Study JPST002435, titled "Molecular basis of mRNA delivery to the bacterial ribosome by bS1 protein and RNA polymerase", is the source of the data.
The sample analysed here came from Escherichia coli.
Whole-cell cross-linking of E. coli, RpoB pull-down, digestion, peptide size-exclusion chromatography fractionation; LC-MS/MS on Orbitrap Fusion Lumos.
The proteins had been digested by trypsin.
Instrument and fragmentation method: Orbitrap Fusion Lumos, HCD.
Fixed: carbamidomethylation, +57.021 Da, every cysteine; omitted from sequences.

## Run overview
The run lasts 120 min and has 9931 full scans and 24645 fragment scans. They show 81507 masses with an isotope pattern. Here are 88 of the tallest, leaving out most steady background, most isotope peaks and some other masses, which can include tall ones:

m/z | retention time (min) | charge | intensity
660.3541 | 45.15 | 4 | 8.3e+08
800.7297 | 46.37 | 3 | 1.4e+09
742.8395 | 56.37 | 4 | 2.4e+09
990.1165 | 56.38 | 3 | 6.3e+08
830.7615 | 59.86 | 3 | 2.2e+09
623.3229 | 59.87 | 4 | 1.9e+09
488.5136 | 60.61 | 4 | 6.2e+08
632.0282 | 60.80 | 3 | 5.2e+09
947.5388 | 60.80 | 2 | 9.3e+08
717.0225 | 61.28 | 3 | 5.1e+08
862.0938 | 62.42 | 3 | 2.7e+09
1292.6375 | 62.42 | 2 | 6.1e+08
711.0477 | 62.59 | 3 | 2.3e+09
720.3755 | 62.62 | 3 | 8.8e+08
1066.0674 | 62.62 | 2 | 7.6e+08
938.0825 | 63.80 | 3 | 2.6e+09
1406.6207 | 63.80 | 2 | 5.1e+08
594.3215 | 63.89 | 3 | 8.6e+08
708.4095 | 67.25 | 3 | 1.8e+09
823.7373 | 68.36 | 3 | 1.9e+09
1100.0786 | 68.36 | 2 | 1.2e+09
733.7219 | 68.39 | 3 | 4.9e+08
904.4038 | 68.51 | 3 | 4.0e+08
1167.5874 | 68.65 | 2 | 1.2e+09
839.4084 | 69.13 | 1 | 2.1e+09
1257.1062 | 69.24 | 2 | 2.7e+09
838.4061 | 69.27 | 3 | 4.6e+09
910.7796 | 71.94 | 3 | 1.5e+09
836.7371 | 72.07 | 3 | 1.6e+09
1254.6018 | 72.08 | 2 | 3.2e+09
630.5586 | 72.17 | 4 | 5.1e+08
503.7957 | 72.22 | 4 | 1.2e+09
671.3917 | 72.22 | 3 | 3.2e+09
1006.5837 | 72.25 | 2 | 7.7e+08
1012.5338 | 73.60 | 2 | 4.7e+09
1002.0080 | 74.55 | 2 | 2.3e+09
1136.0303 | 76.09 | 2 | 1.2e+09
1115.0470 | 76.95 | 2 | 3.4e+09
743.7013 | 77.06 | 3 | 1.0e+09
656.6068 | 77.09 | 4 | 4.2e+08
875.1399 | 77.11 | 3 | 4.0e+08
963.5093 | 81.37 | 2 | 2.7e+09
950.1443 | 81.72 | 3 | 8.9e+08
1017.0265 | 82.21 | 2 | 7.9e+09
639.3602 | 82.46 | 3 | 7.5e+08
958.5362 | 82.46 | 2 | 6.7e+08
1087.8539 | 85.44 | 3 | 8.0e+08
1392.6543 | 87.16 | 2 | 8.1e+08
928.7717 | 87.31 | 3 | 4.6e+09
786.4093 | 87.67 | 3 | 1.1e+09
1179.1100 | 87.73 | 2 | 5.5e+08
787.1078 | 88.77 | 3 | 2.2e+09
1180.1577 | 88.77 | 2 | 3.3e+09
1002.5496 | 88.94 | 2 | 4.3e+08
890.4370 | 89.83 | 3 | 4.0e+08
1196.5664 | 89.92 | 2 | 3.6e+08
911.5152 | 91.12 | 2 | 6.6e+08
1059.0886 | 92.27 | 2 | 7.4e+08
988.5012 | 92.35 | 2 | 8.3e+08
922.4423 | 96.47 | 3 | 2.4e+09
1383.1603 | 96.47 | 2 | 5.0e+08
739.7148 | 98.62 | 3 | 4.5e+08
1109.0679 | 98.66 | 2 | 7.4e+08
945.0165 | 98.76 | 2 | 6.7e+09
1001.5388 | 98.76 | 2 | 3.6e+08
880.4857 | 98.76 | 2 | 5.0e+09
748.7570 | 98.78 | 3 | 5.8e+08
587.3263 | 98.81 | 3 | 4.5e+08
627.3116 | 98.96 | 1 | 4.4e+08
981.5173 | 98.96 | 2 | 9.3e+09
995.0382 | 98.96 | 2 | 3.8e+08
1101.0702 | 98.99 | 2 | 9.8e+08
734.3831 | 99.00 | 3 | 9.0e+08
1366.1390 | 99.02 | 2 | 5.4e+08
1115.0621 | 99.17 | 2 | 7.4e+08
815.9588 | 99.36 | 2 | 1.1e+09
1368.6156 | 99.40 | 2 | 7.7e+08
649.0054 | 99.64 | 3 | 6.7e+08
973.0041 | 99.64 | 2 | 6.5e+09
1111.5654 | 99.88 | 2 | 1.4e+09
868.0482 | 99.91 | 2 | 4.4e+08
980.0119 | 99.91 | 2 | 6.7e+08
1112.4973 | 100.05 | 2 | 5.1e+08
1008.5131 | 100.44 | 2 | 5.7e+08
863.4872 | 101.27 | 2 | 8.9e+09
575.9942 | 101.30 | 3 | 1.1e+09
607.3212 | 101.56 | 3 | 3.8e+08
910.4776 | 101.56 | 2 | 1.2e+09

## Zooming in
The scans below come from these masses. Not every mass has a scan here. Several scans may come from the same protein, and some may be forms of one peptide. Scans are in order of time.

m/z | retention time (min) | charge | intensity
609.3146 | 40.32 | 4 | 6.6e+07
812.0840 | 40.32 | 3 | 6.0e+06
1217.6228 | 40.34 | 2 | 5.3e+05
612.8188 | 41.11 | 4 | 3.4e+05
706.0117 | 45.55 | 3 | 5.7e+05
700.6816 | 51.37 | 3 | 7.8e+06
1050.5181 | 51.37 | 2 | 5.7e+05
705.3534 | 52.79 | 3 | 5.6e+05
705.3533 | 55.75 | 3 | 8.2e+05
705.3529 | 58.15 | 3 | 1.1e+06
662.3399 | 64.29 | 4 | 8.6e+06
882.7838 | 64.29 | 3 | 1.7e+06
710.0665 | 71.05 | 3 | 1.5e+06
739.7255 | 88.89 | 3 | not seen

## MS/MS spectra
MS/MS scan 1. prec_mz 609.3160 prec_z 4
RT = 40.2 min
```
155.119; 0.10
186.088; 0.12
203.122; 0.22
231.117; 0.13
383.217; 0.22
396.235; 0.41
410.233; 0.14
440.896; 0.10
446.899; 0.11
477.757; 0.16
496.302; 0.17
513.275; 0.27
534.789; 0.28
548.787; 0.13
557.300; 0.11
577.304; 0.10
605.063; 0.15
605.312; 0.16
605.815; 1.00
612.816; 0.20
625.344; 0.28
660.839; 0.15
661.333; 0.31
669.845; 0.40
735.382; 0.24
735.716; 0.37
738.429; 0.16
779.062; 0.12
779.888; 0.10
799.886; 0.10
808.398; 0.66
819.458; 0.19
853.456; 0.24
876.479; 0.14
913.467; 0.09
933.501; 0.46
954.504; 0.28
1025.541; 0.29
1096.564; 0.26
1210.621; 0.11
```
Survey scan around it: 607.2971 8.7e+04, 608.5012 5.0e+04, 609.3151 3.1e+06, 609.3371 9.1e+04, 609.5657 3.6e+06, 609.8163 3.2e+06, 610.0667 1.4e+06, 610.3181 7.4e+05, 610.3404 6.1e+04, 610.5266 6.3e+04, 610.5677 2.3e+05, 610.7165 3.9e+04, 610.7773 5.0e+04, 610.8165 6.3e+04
Top hit: VMIHQPLGGYQGQATDIEIHAR, probability 0.99
Matched peaks:
```
155.119; 0.10 (?)
186.088; 0.12 (QG internal)
203.122; 0.22 (a2)
231.117; 0.13 (b2)
383.217; 0.22 (y3)
396.235; 0.41 (?)
410.233; 0.14 (b7²⁺)
440.896; 0.10 (?)
446.899; 0.11 (y12³⁺)
477.757; 0.16 (y8²⁺)
496.302; 0.17 (y4)
513.275; 0.27 (y9²⁺)
534.789; 0.28 (?)
548.787; 0.13 (b10²⁺)
557.300; 0.11 (?)
577.304; 0.10 (y10²⁺)
605.063; 0.15 (parent-NH3⁴⁺)
605.312; 0.16 (parent-NH3⁴⁺ 13C)
605.815; 1.00 (y11²⁺)
612.816; 0.20 (b11²⁺)
625.344; 0.28 (y5)
660.839; 0.15 (y12-H2O²⁺)
661.333; 0.31 (y12-NH3²⁺)
669.845; 0.40 (y12²⁺)
735.382; 0.24 (y20³⁺)
735.716; 0.37 (y20³⁺ 13C)
738.429; 0.16 (y6)
779.062; 0.12 (y21³⁺)
779.888; 0.10 (y14²⁺)
799.886; 0.10 (y15-NH3²⁺)
808.398; 0.66 (y15²⁺)
819.458; 0.19 (b7)
853.456; 0.24 (y7)
876.479; 0.14 (b8)
913.467; 0.09 (y17²⁺)
933.501; 0.46 (b9)
954.504; 0.28 (y8)
1025.541; 0.29 (y9)
1096.564; 0.26 (b10)
1210.621; 0.11 (y11)
```

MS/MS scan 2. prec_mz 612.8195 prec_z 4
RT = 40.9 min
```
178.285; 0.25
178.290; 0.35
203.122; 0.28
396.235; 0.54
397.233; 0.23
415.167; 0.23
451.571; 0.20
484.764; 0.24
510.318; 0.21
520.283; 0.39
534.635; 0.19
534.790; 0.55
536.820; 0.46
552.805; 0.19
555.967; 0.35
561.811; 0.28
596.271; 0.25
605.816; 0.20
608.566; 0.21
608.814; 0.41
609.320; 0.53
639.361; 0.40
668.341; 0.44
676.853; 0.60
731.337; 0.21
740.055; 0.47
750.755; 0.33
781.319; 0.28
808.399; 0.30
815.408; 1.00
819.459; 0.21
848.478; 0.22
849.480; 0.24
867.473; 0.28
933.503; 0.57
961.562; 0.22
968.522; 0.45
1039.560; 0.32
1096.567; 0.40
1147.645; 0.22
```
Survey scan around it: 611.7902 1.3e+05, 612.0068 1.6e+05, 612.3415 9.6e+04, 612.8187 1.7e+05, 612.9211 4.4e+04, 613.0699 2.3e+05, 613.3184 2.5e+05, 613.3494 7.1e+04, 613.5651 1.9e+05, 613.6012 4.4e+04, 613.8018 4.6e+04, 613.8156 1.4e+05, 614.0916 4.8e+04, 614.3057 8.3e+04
Against scan 1, the neutral mass is about 14.01 Da heavier. Recurring here: that scan's b7, b9 and b10. Moved by the same mass: that scan's y3 to 397.23, y4 to 510.32, y5 to 639.36, y7 to 867.47, y8 to 968.52.
Top hit: VMIHQPLGGYQGQATDIEIHAR(+14.02), probability 0.80
Matched peaks:
```
178.285; 0.25 (?)
178.290; 0.35 (?)
203.122; 0.28 (a2)
396.235; 0.54 (?)
397.233; 0.23 (y3)
415.167; 0.23 (?)
451.571; 0.20 (y12³⁺)
484.764; 0.24 (y8²⁺)
510.318; 0.21 (y4)
520.283; 0.39 (y9²⁺)
534.635; 0.19 (?)
534.790; 0.55 (?)
536.820; 0.46 (?)
552.805; 0.19 (?)
555.967; 0.35 (?)
561.811; 0.28 (?)
596.271; 0.25 (?)
605.816; 0.20 (?)
608.566; 0.21 (parent-NH3⁴⁺)
608.814; 0.41 (parent-NH3⁴⁺ 13C)
609.320; 0.53 (b5)
639.361; 0.40 (y5)
668.341; 0.44 (y12-NH3²⁺)
676.853; 0.60 (y12²⁺)
731.337; 0.21 (?)
740.055; 0.47 (y20³⁺)
750.755; 0.33 (?)
781.319; 0.28 (?)
808.399; 0.30 (?)
815.408; 1.00 (y15²⁺)
819.459; 0.21 (b7)
848.478; 0.22 (?)
849.480; 0.24 (?)
867.473; 0.28 (y7)
933.503; 0.57 (b9)
961.562; 0.22 (?)
968.522; 0.45 (y8)
1039.560; 0.32 (y9)
1096.567; 0.40 (b10)
1147.645; 0.22 (?)
```

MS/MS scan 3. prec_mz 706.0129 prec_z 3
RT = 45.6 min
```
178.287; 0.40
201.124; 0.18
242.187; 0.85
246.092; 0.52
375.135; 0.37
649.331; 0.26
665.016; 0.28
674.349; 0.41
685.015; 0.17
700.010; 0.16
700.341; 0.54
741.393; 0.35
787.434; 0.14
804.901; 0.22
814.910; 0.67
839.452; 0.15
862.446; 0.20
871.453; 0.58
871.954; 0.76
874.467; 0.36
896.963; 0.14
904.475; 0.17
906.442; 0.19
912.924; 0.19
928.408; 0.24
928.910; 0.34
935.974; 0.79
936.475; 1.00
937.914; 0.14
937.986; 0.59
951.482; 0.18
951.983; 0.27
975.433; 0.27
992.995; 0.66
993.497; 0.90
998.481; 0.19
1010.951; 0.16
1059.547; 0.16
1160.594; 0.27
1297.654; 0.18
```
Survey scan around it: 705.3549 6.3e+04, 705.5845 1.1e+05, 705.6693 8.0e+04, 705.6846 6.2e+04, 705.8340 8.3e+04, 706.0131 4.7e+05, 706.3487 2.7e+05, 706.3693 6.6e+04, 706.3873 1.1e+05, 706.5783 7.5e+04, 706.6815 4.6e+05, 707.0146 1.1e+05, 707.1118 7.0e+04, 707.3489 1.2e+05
Top hit: MNELM(+15.99)ALHTGQSLEQIER, probability 0.99
Matched peaks:
```
178.287; 0.40 (?)
201.124; 0.18 (SL internal)
242.187; 0.85 (?)
246.092; 0.52 (b2)
375.135; 0.37 (b3)
649.331; 0.26 (y11²⁺)
665.016; 0.28 (?)
674.349; 0.41 (y5)
685.015; 0.17 (?)
700.010; 0.16 (parent-H2O³⁺)
700.341; 0.54 (parent-NH3³⁺)
741.393; 0.35 (y13²⁺)
787.434; 0.14 (y6)
804.901; 0.22 (?)
814.910; 0.67 (y14²⁺)
839.452; 0.15 (y15-CH4SO²⁺)
862.446; 0.20 (y15-H2O²⁺)
871.453; 0.58 (y15²⁺)
871.954; 0.76 (y15²⁺ 13C)
874.467; 0.36 (y7)
896.963; 0.14 (?)
904.475; 0.17 (?)
906.442; 0.19 (?)
912.924; 0.19 (?)
928.408; 0.24 (?)
928.910; 0.34 (?)
935.974; 0.79 (y16²⁺)
936.475; 1.00 (y16²⁺ 13C)
937.914; 0.14 (?)
937.986; 0.59 (?)
951.482; 0.18 (?)
951.983; 0.27 (?)
975.433; 0.27 (?)
992.995; 0.66 (y17²⁺)
993.497; 0.90 (y17²⁺ 13C)
998.481; 0.19 (?)
1010.951; 0.16 (?)
1059.547; 0.16 (y9)
1160.594; 0.27 (y10)
1297.654; 0.18 (y11)
```

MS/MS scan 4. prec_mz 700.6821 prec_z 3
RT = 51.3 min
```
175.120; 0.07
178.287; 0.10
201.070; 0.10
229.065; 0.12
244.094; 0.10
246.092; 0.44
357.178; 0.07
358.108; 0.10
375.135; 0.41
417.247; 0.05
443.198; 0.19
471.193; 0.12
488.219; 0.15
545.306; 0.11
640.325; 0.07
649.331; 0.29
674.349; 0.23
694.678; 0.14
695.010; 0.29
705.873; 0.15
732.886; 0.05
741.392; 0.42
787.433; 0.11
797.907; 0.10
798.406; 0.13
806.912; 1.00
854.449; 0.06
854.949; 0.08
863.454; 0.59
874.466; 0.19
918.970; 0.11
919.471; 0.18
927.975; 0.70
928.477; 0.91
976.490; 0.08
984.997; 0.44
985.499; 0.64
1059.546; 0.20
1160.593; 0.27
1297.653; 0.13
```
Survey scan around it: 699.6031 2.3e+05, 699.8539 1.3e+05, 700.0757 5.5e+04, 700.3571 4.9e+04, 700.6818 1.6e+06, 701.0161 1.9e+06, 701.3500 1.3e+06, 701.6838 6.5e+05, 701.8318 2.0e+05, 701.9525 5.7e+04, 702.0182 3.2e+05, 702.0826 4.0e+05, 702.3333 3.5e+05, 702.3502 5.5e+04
Compared with scan 3, this peptide measures about 15.99 Da lighter. The peaks in common include scan 3's y5, y6, y7, y9, y10, y11, y11²⁺ and y13²⁺. Shifted by that mass, divided by the ion's charge: scan 3's y14²⁺ to 806.91, y15²⁺ to 863.45, y16²⁺ to 927.98, y17²⁺ to 985.00.
Top hit: MNELMALHTGQSLEQIER, probability 0.99
Matched peaks:
```
175.120; 0.07 (y1)
178.287; 0.10 (?)
201.070; 0.10 (?)
229.065; 0.12 (b2-NH3)
244.094; 0.10 (NE internal)
246.092; 0.44 (b2)
357.178; 0.07 (NEL internal)
358.108; 0.10 (b3-NH3)
375.135; 0.41 (b3)
417.247; 0.05 (y3)
443.198; 0.19 (?)
471.193; 0.12 (b4-NH3)
488.219; 0.15 (b4)
545.306; 0.11 (y4)
640.325; 0.07 (y11-H2O²⁺)
649.331; 0.29 (y11²⁺)
674.349; 0.23 (y5)
694.678; 0.14 (parent-H2O³⁺)
695.010; 0.29 (parent-NH3³⁺)
705.873; 0.15 (y12²⁺)
732.886; 0.05 (?)
741.392; 0.42 (y13²⁺)
787.433; 0.11 (y6)
797.907; 0.10 (y14-H2O²⁺)
798.406; 0.13 (y14-NH3²⁺)
806.912; 1.00 (y14²⁺)
854.449; 0.06 (y15-H2O²⁺)
854.949; 0.08 (y15-NH3²⁺)
863.454; 0.59 (y15²⁺)
874.466; 0.19 (y7)
918.970; 0.11 (y16-H2O²⁺)
919.471; 0.18 (y16-NH3²⁺)
927.975; 0.70 (y16²⁺)
928.477; 0.91 (y16²⁺ 13C)
976.490; 0.08 (y17-NH3²⁺)
984.997; 0.44 (y17²⁺)
985.499; 0.64 (y8-NH3)
1059.546; 0.20 (y9)
1160.593; 0.27 (y10)
1297.653; 0.13 (y11)
```

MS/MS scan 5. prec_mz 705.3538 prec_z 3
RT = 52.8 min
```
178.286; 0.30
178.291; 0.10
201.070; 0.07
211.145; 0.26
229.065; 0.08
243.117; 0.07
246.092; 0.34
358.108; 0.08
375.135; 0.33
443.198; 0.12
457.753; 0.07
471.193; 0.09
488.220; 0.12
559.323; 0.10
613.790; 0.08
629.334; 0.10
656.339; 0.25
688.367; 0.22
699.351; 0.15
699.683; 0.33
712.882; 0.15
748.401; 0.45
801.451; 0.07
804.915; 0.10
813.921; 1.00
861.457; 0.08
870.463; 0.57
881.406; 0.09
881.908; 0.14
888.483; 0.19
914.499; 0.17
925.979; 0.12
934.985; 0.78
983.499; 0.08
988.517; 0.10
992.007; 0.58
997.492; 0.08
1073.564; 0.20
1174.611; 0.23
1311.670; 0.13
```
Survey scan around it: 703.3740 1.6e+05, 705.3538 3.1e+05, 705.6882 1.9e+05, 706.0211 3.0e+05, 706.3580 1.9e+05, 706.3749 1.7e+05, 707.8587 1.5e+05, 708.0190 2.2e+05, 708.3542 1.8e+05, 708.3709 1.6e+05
Compared with scan 4, this peptide measures about 14.02 Da heavier. Recurring here: scan 4's b2, b3 and b4. Moved by the same mass: scan 4's y4 to 559.32, y5 to 688.37, y6 to 801.45, y7 to 888.48, y9 to 1073.56.
Top hit: MNELMALHTGQSLEQIE(+14.02)R, probability 0.80
Matched peaks:
```
178.286; 0.30 (?)
178.291; 0.10 (?)
201.070; 0.07 (?)
211.145; 0.26 (?)
229.065; 0.08 (b2-NH3)
243.117; 0.07 (?)
246.092; 0.34 (b2)
358.108; 0.08 (b3-NH3)
375.135; 0.33 (b3)
443.198; 0.12 (?)
457.753; 0.07 (?)
471.193; 0.09 (b4-NH3)
488.220; 0.12 (b4)
559.323; 0.10 (y4)
613.790; 0.08 (b11²⁺)
629.334; 0.10 (?)
656.339; 0.25 (y11²⁺)
688.367; 0.22 (y5)
699.351; 0.15 (parent-H2O³⁺)
699.683; 0.33 (parent-NH3³⁺)
712.882; 0.15 (y12²⁺)
748.401; 0.45 (y13²⁺)
801.451; 0.07 (y6)
804.915; 0.10 (y14-H2O²⁺)
813.921; 1.00 (y14²⁺)
861.457; 0.08 (y15-H2O²⁺)
870.463; 0.57 (y15²⁺)
881.406; 0.09 (?)
881.908; 0.14 (?)
888.483; 0.19 (y7)
914.499; 0.17 (?)
925.979; 0.12 (y16-H2O²⁺)
934.985; 0.78 (y16²⁺)
983.499; 0.08 (y17-NH3²⁺)
988.517; 0.10 (?)
992.007; 0.58 (y17²⁺)
997.492; 0.08 (?)
1073.564; 0.20 (y9)
1174.611; 0.23 (y10)
1311.670; 0.13 (y11)
```

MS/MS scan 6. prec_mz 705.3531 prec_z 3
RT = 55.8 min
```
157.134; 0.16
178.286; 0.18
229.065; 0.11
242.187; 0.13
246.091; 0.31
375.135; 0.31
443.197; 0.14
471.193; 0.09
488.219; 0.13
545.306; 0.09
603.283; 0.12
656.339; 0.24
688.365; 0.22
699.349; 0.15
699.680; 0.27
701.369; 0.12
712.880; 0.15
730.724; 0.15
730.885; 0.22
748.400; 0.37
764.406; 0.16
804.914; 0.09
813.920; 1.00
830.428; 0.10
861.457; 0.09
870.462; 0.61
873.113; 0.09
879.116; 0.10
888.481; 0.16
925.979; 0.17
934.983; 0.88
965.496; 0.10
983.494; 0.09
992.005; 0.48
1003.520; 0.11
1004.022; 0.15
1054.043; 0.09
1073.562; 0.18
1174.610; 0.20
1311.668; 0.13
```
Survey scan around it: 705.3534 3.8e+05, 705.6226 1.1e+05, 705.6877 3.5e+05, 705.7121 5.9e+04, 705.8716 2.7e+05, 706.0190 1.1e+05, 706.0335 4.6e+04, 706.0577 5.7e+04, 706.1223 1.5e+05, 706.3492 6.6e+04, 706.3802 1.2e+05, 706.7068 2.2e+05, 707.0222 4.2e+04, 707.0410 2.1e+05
Against scan 4, the neutral mass is about 14.01 Da heavier. Recurring here: scan 4's b2, b3, b4 and y4. Moved by the same mass: that scan's y5 to 688.37, y7 to 888.48, y9 to 1073.56, y10 to 1174.61, y11 to 1311.67.
Top hit: MNELMALHTGQSLE(+14.02)QIER, probability 0.85
Matched peaks:
```
157.134; 0.16 (?)
178.286; 0.18 (?)
229.065; 0.11 (b2-NH3)
242.187; 0.13 (?)
246.091; 0.31 (b2)
375.135; 0.31 (b3)
443.197; 0.14 (?)
471.193; 0.09 (b4-NH3)
488.219; 0.13 (b4)
545.306; 0.09 (y4)
603.283; 0.12 (?)
656.339; 0.24 (y11²⁺)
688.365; 0.22 (y5)
699.349; 0.15 (parent-H2O³⁺)
699.680; 0.27 (parent-NH3³⁺)
701.369; 0.12 (?)
712.880; 0.15 (y12²⁺)
730.724; 0.15 (?)
730.885; 0.22 (?)
748.400; 0.37 (y13²⁺)
764.406; 0.16 (?)
804.914; 0.09 (y14-H2O²⁺)
813.920; 1.00 (y14²⁺)
830.428; 0.10 (?)
861.457; 0.09 (y15-H2O²⁺)
870.462; 0.61 (y15²⁺)
873.113; 0.09 (?)
879.116; 0.10 (?)
888.481; 0.16 (y7)
925.979; 0.17 (y16-H2O²⁺)
934.983; 0.88 (y16²⁺)
965.496; 0.10 (?)
983.494; 0.09 (y17-NH3²⁺)
992.005; 0.48 (y17²⁺)
1003.520; 0.11 (?)
1004.022; 0.15 (?)
1054.043; 0.09 (?)
1073.562; 0.18 (y9)
1174.610; 0.20 (y10)
1311.668; 0.13 (y11)
```

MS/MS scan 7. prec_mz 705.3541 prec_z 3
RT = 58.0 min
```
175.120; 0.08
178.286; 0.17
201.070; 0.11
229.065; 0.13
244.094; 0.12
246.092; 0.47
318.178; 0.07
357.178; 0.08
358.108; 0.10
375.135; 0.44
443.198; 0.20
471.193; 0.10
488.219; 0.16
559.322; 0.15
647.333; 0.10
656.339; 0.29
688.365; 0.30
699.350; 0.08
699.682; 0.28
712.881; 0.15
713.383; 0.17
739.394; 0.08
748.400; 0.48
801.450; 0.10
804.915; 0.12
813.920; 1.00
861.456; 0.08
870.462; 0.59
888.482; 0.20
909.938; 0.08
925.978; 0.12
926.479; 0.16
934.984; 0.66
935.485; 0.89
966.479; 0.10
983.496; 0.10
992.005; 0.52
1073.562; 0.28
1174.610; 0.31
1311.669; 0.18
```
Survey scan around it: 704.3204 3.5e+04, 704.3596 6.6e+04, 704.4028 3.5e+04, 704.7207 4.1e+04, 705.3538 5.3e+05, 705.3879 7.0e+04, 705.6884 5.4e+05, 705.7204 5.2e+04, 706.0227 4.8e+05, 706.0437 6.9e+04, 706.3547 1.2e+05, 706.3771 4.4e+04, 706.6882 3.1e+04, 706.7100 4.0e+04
The same precursor as scan 6, but 2 min later. A modification may sit on another residue here, which would move the fragments between the two sites. Recurring here: scan 6's y11, y11²⁺, y12²⁺, y13²⁺, y14²⁺, y15²⁺, y16²⁺ and y17²⁺.
Top hit: MNELMALHTGQSLEQIE(+14.02)R, probability 0.90
Matched peaks:
```
175.120; 0.08 (y1)
178.286; 0.17 (?)
201.070; 0.11 (?)
229.065; 0.13 (b2-NH3)
244.094; 0.12 (NE internal)
246.092; 0.47 (b2)
318.178; 0.07 (y2)
357.178; 0.08 (NEL internal)
358.108; 0.10 (b3-NH3)
375.135; 0.44 (b3)
443.198; 0.20 (?)
471.193; 0.10 (b4-NH3)
488.219; 0.16 (b4)
559.322; 0.15 (y4)
647.333; 0.10 (y11-H2O²⁺)
656.339; 0.29 (y11²⁺)
688.365; 0.30 (y5)
699.350; 0.08 (parent-H2O³⁺)
699.682; 0.28 (parent-NH3³⁺)
712.881; 0.15 (y12²⁺)
713.383; 0.17 (y12²⁺ 13C)
739.394; 0.08 (y13-H2O²⁺)
748.400; 0.48 (y13²⁺)
801.450; 0.10 (y6)
804.915; 0.12 (y14-H2O²⁺)
813.920; 1.00 (y14²⁺)
861.456; 0.08 (y15-H2O²⁺)
870.462; 0.59 (y15²⁺)
888.482; 0.20 (y7)
909.938; 0.08 (?)
925.978; 0.12 (y16-H2O²⁺)
926.479; 0.16 (y16-NH3²⁺)
934.984; 0.66 (y16²⁺)
935.485; 0.89 (y16²⁺ 13C)
966.479; 0.10 (?)
983.496; 0.10 (y17-NH3²⁺)
992.005; 0.52 (y17²⁺)
1073.562; 0.28 (y9)
1174.610; 0.31 (y10)
1311.669; 0.18 (y11)
```

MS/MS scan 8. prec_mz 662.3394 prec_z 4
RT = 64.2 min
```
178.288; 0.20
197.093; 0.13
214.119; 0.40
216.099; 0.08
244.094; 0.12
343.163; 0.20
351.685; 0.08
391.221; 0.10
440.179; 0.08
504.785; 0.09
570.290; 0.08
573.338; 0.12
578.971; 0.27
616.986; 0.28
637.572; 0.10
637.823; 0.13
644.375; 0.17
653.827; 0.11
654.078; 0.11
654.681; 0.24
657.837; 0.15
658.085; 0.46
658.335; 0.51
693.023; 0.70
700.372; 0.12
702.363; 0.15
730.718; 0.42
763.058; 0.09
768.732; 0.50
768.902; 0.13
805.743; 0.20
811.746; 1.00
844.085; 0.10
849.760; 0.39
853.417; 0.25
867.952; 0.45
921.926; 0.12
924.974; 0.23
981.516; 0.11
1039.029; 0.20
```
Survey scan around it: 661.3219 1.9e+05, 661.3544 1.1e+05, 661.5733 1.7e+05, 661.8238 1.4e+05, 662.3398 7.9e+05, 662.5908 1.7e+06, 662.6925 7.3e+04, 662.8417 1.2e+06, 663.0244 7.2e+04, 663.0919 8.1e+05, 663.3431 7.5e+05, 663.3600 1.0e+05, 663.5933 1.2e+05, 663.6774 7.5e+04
Top hit: VNENLDINPTHYLDINHADIVAR, probability 0.99
Matched peaks:
```
178.288; 0.20 (?)
197.093; 0.13 (b2-NH3)
214.119; 0.40 (b2)
216.099; 0.08 (NE-CO internal)
244.094; 0.12 (NE internal)
343.163; 0.20 (b3)
351.685; 0.08 (?)
391.221; 0.10 (y7²⁺)
440.179; 0.08 (b4-NH3)
504.785; 0.09 (y9²⁺)
570.290; 0.08 (b5)
573.338; 0.12 (y5)
578.971; 0.27 (y15³⁺)
616.986; 0.28 (y16³⁺)
637.572; 0.10 (y22⁴⁺)
637.823; 0.13 (y22⁴⁺ 13C)
644.375; 0.17 (y6)
653.827; 0.11 (?)
654.078; 0.11 (?)
654.681; 0.24 (y17³⁺)
657.837; 0.15 (parent-H2O⁴⁺)
658.085; 0.46 (parent-NH3⁴⁺)
658.335; 0.51 (parent-NH3⁴⁺ 13C)
693.023; 0.70 (y18³⁺)
700.372; 0.12 (y12²⁺)
702.363; 0.15 (?)
730.718; 0.42 (y19³⁺)
763.058; 0.09 (?)
768.732; 0.50 (y20³⁺)
768.902; 0.13 (y13²⁺)
805.743; 0.20 (?)
811.746; 1.00 (y21³⁺)
844.085; 0.10 (?)
849.760; 0.39 (y22³⁺)
853.417; 0.25 (?)
867.952; 0.45 (y15²⁺)
921.926; 0.12 (?)
924.974; 0.23 (y16²⁺)
981.516; 0.11 (y17²⁺)
1039.029; 0.20 (y18²⁺)
```

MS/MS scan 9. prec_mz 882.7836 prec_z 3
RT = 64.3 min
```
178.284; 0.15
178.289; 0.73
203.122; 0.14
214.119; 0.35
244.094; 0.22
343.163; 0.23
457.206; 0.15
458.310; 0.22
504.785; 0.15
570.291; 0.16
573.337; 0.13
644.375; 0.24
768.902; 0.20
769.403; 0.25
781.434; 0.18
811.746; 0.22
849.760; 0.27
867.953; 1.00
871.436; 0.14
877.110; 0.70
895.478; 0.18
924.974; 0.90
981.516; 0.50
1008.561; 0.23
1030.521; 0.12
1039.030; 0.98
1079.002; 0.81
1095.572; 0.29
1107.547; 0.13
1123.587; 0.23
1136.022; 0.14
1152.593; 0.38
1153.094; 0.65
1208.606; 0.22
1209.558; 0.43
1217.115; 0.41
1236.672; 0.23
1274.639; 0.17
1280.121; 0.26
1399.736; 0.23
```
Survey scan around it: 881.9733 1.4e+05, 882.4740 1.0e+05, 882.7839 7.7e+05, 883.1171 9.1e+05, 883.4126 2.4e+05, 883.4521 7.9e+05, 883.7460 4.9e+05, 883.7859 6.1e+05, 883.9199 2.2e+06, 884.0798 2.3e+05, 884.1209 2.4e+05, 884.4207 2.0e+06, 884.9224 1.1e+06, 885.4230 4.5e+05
Same neutral mass as scan 8, at another charge and at about the same time. The peaks in common include scan 8's y9²⁺, y13²⁺, y15²⁺, y16²⁺, y17²⁺, y18²⁺, y21³⁺ and y22³⁺.
Top hit: VNENLDINPTHYLDINHADIVAR, probability 0.99
Matched peaks:
```
178.284; 0.15 (?)
178.289; 0.73 (?)
203.122; 0.14 (?)
214.119; 0.35 (b2)
244.094; 0.22 (NE internal)
343.163; 0.23 (b3)
457.206; 0.15 (b4)
458.310; 0.22 (y4)
504.785; 0.15 (y9²⁺)
570.291; 0.16 (b5)
573.337; 0.13 (y5)
644.375; 0.24 (y6)
768.902; 0.20 (y13²⁺)
769.403; 0.25 (y13²⁺ 13C)
781.434; 0.18 (y7)
811.746; 0.22 (y21³⁺)
849.760; 0.27 (y22³⁺)
867.953; 1.00 (y15²⁺)
871.436; 0.14 (?)
877.110; 0.70 (parent-NH3³⁺)
895.478; 0.18 (y8)
924.974; 0.90 (y16²⁺)
981.516; 0.50 (y17²⁺)
1008.561; 0.23 (y9)
1030.521; 0.12 (y18-NH3²⁺)
1039.030; 0.98 (y18²⁺)
1079.002; 0.81 (?)
1095.572; 0.29 (y19²⁺)
1107.547; 0.13 (?)
1123.587; 0.23 (y10)
1136.022; 0.14 (?)
1152.593; 0.38 (y20²⁺)
1153.094; 0.65 (y20²⁺ 13C)
1208.606; 0.22 (y21-NH3²⁺)
1209.558; 0.43 (?)
1217.115; 0.41 (y21²⁺)
1236.672; 0.23 (y11)
1274.639; 0.17 (?)
1280.121; 0.26 (?)
1399.736; 0.23 (y12)
```

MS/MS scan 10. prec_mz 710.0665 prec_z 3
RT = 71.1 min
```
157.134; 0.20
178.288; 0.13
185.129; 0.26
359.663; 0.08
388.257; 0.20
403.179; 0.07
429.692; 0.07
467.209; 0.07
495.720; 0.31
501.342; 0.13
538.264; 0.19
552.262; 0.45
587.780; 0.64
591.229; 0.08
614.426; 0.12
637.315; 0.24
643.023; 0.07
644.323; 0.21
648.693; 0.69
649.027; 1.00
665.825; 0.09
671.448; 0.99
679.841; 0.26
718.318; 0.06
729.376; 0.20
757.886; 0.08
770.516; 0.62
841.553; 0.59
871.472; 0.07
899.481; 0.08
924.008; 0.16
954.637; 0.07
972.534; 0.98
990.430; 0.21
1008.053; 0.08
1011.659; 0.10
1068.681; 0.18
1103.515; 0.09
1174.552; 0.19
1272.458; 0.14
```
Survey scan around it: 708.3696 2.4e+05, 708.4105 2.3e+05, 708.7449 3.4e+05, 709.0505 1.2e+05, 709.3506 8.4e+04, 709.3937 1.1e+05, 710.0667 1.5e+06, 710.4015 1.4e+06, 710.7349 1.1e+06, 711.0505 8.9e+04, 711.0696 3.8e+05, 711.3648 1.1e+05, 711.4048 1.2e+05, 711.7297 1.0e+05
Top hit: IAPPDEHAASAGGLAVGILGALK, probability 0.99
Matched peaks:
```
157.134; 0.20 (a2)
178.288; 0.13 (?)
185.129; 0.26 (b2)
359.663; 0.08 (?)
388.257; 0.20 (y4)
403.179; 0.07 (?)
429.692; 0.07 (?)
467.209; 0.07 (?)
495.720; 0.31 (?)
501.342; 0.13 (y5)
538.264; 0.19 (?)
552.262; 0.45 (?)
587.780; 0.64 (b13²⁺)
591.229; 0.08 (?)
614.426; 0.12 (y6)
637.315; 0.24 (?)
643.023; 0.07 (?)
644.323; 0.21 (b14²⁺)
648.693; 0.69 (y21³⁺)
649.027; 1.00 (y21³⁺ 13C)
665.825; 0.09 (?)
671.448; 0.99 (y7)
679.841; 0.26 (b15²⁺)
718.318; 0.06 (?)
729.376; 0.20 (b16²⁺)
757.886; 0.08 (b17²⁺)
770.516; 0.62 (y8)
841.553; 0.59 (y9)
871.472; 0.07 (?)
899.481; 0.08 (b20²⁺)
924.008; 0.16 (y20²⁺)
954.637; 0.07 (y10)
972.534; 0.98 (y21²⁺)
990.430; 0.21 (?)
1008.053; 0.08 (y22²⁺)
1011.659; 0.10 (y11)
1068.681; 0.18 (y12)
1103.515; 0.09 (?)
1174.552; 0.19 (b13)
1272.458; 0.14 (?)
```

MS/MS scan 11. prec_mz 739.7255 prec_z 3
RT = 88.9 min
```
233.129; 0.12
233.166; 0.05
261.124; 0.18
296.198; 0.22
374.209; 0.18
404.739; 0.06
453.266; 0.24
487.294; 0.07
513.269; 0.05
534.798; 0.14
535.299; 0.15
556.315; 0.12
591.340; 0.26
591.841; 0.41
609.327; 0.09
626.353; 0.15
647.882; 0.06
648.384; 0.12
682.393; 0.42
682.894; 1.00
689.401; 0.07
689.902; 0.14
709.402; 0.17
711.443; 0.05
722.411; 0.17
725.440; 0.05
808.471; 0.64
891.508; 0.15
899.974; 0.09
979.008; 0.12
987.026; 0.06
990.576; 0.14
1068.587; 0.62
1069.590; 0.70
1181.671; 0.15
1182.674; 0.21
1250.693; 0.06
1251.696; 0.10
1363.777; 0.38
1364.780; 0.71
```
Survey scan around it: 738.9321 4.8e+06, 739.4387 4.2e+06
Top hit: FLSAPEAVEYGLVDSILTHR, probability 0.60
Matched peaks:
```
233.129; 0.12 (?)
233.166; 0.05 (a2)
261.124; 0.18 (?)
296.198; 0.22 (?)
374.209; 0.18 (?)
404.739; 0.06 (?)
453.266; 0.24 (?)
487.294; 0.07 (?)
513.269; 0.05 (?)
534.798; 0.14 (?)
535.299; 0.15 (?)
556.315; 0.12 (?)
591.340; 0.26 (?)
591.841; 0.41 (?)
609.327; 0.09 (?)
626.353; 0.15 (?)
647.882; 0.06 (?)
648.384; 0.12 (?)
682.393; 0.42 (?)
682.894; 1.00 (?)
689.401; 0.07 (?)
689.902; 0.14 (?)
709.402; 0.17 (y6-NH3)
711.443; 0.05 (?)
722.411; 0.17 (?)
725.440; 0.05 (?)
808.471; 0.64 (?)
891.508; 0.15 (?)
899.974; 0.09 (y16²⁺)
979.008; 0.12 (y18²⁺)
987.026; 0.06 (?)
990.576; 0.14 (?)
1068.587; 0.62 (?)
1069.590; 0.70 (?)
1181.671; 0.15 (?)
1182.674; 0.21 (?)
1250.693; 0.06 (?)
1251.696; 0.10 (?)
1363.777; 0.38 (?)
1364.780; 0.71 (?)
```

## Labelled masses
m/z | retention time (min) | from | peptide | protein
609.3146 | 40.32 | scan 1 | VMIHQPLGGYQGQATDIEIHAR | clpP
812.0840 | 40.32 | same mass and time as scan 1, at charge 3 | VMIHQPLGGYQGQATDIEIHAR | clpP
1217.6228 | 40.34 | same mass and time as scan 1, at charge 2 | VMIHQPLGGYQGQATDIEIHAR | clpP
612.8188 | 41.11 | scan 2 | VMIHQPLGGYQGQATDIEIHAR(+14.02) (uncertain) | clpP, if the peptide is right
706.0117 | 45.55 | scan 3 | MNELM(+15.99)ALHTGQSLEQIER | clpP
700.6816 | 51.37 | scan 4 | MNELMALHTGQSLEQIER | clpP
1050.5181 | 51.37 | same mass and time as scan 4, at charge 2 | MNELMALHTGQSLEQIER | clpP
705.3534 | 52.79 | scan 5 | MNELMALHTGQSLEQIE(+14.02)R (uncertain) | clpP, if the peptide is right
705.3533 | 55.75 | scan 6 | MNELMALHTGQSLE(+14.02)QIER | clpP
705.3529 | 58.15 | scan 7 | MNELMALHTGQSLEQIE(+14.02)R | clpP
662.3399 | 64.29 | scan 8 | VNENLDINPTHYLDINHADIVAR | yejK
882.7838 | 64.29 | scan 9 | VNENLDINPTHYLDINHADIVAR | yejK
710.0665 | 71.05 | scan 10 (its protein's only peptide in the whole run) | IAPPDEHAASAGGLAVGILGALK | otsA (rests on one peptide)
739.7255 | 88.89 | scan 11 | FLSAPEAVEYGLVDSILTHR (uncertain) | clpP, if the peptide is right

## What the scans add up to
- Scans 1, 3, 4, 6 and 7: 2 peptides of ATP-dependent Clp protease proteolytic subunit (clpP, P0A6G9). These scans cover residues 133-154 and 163-180 of its 207 residues. Scans 2, 5 and 11 may belong here too.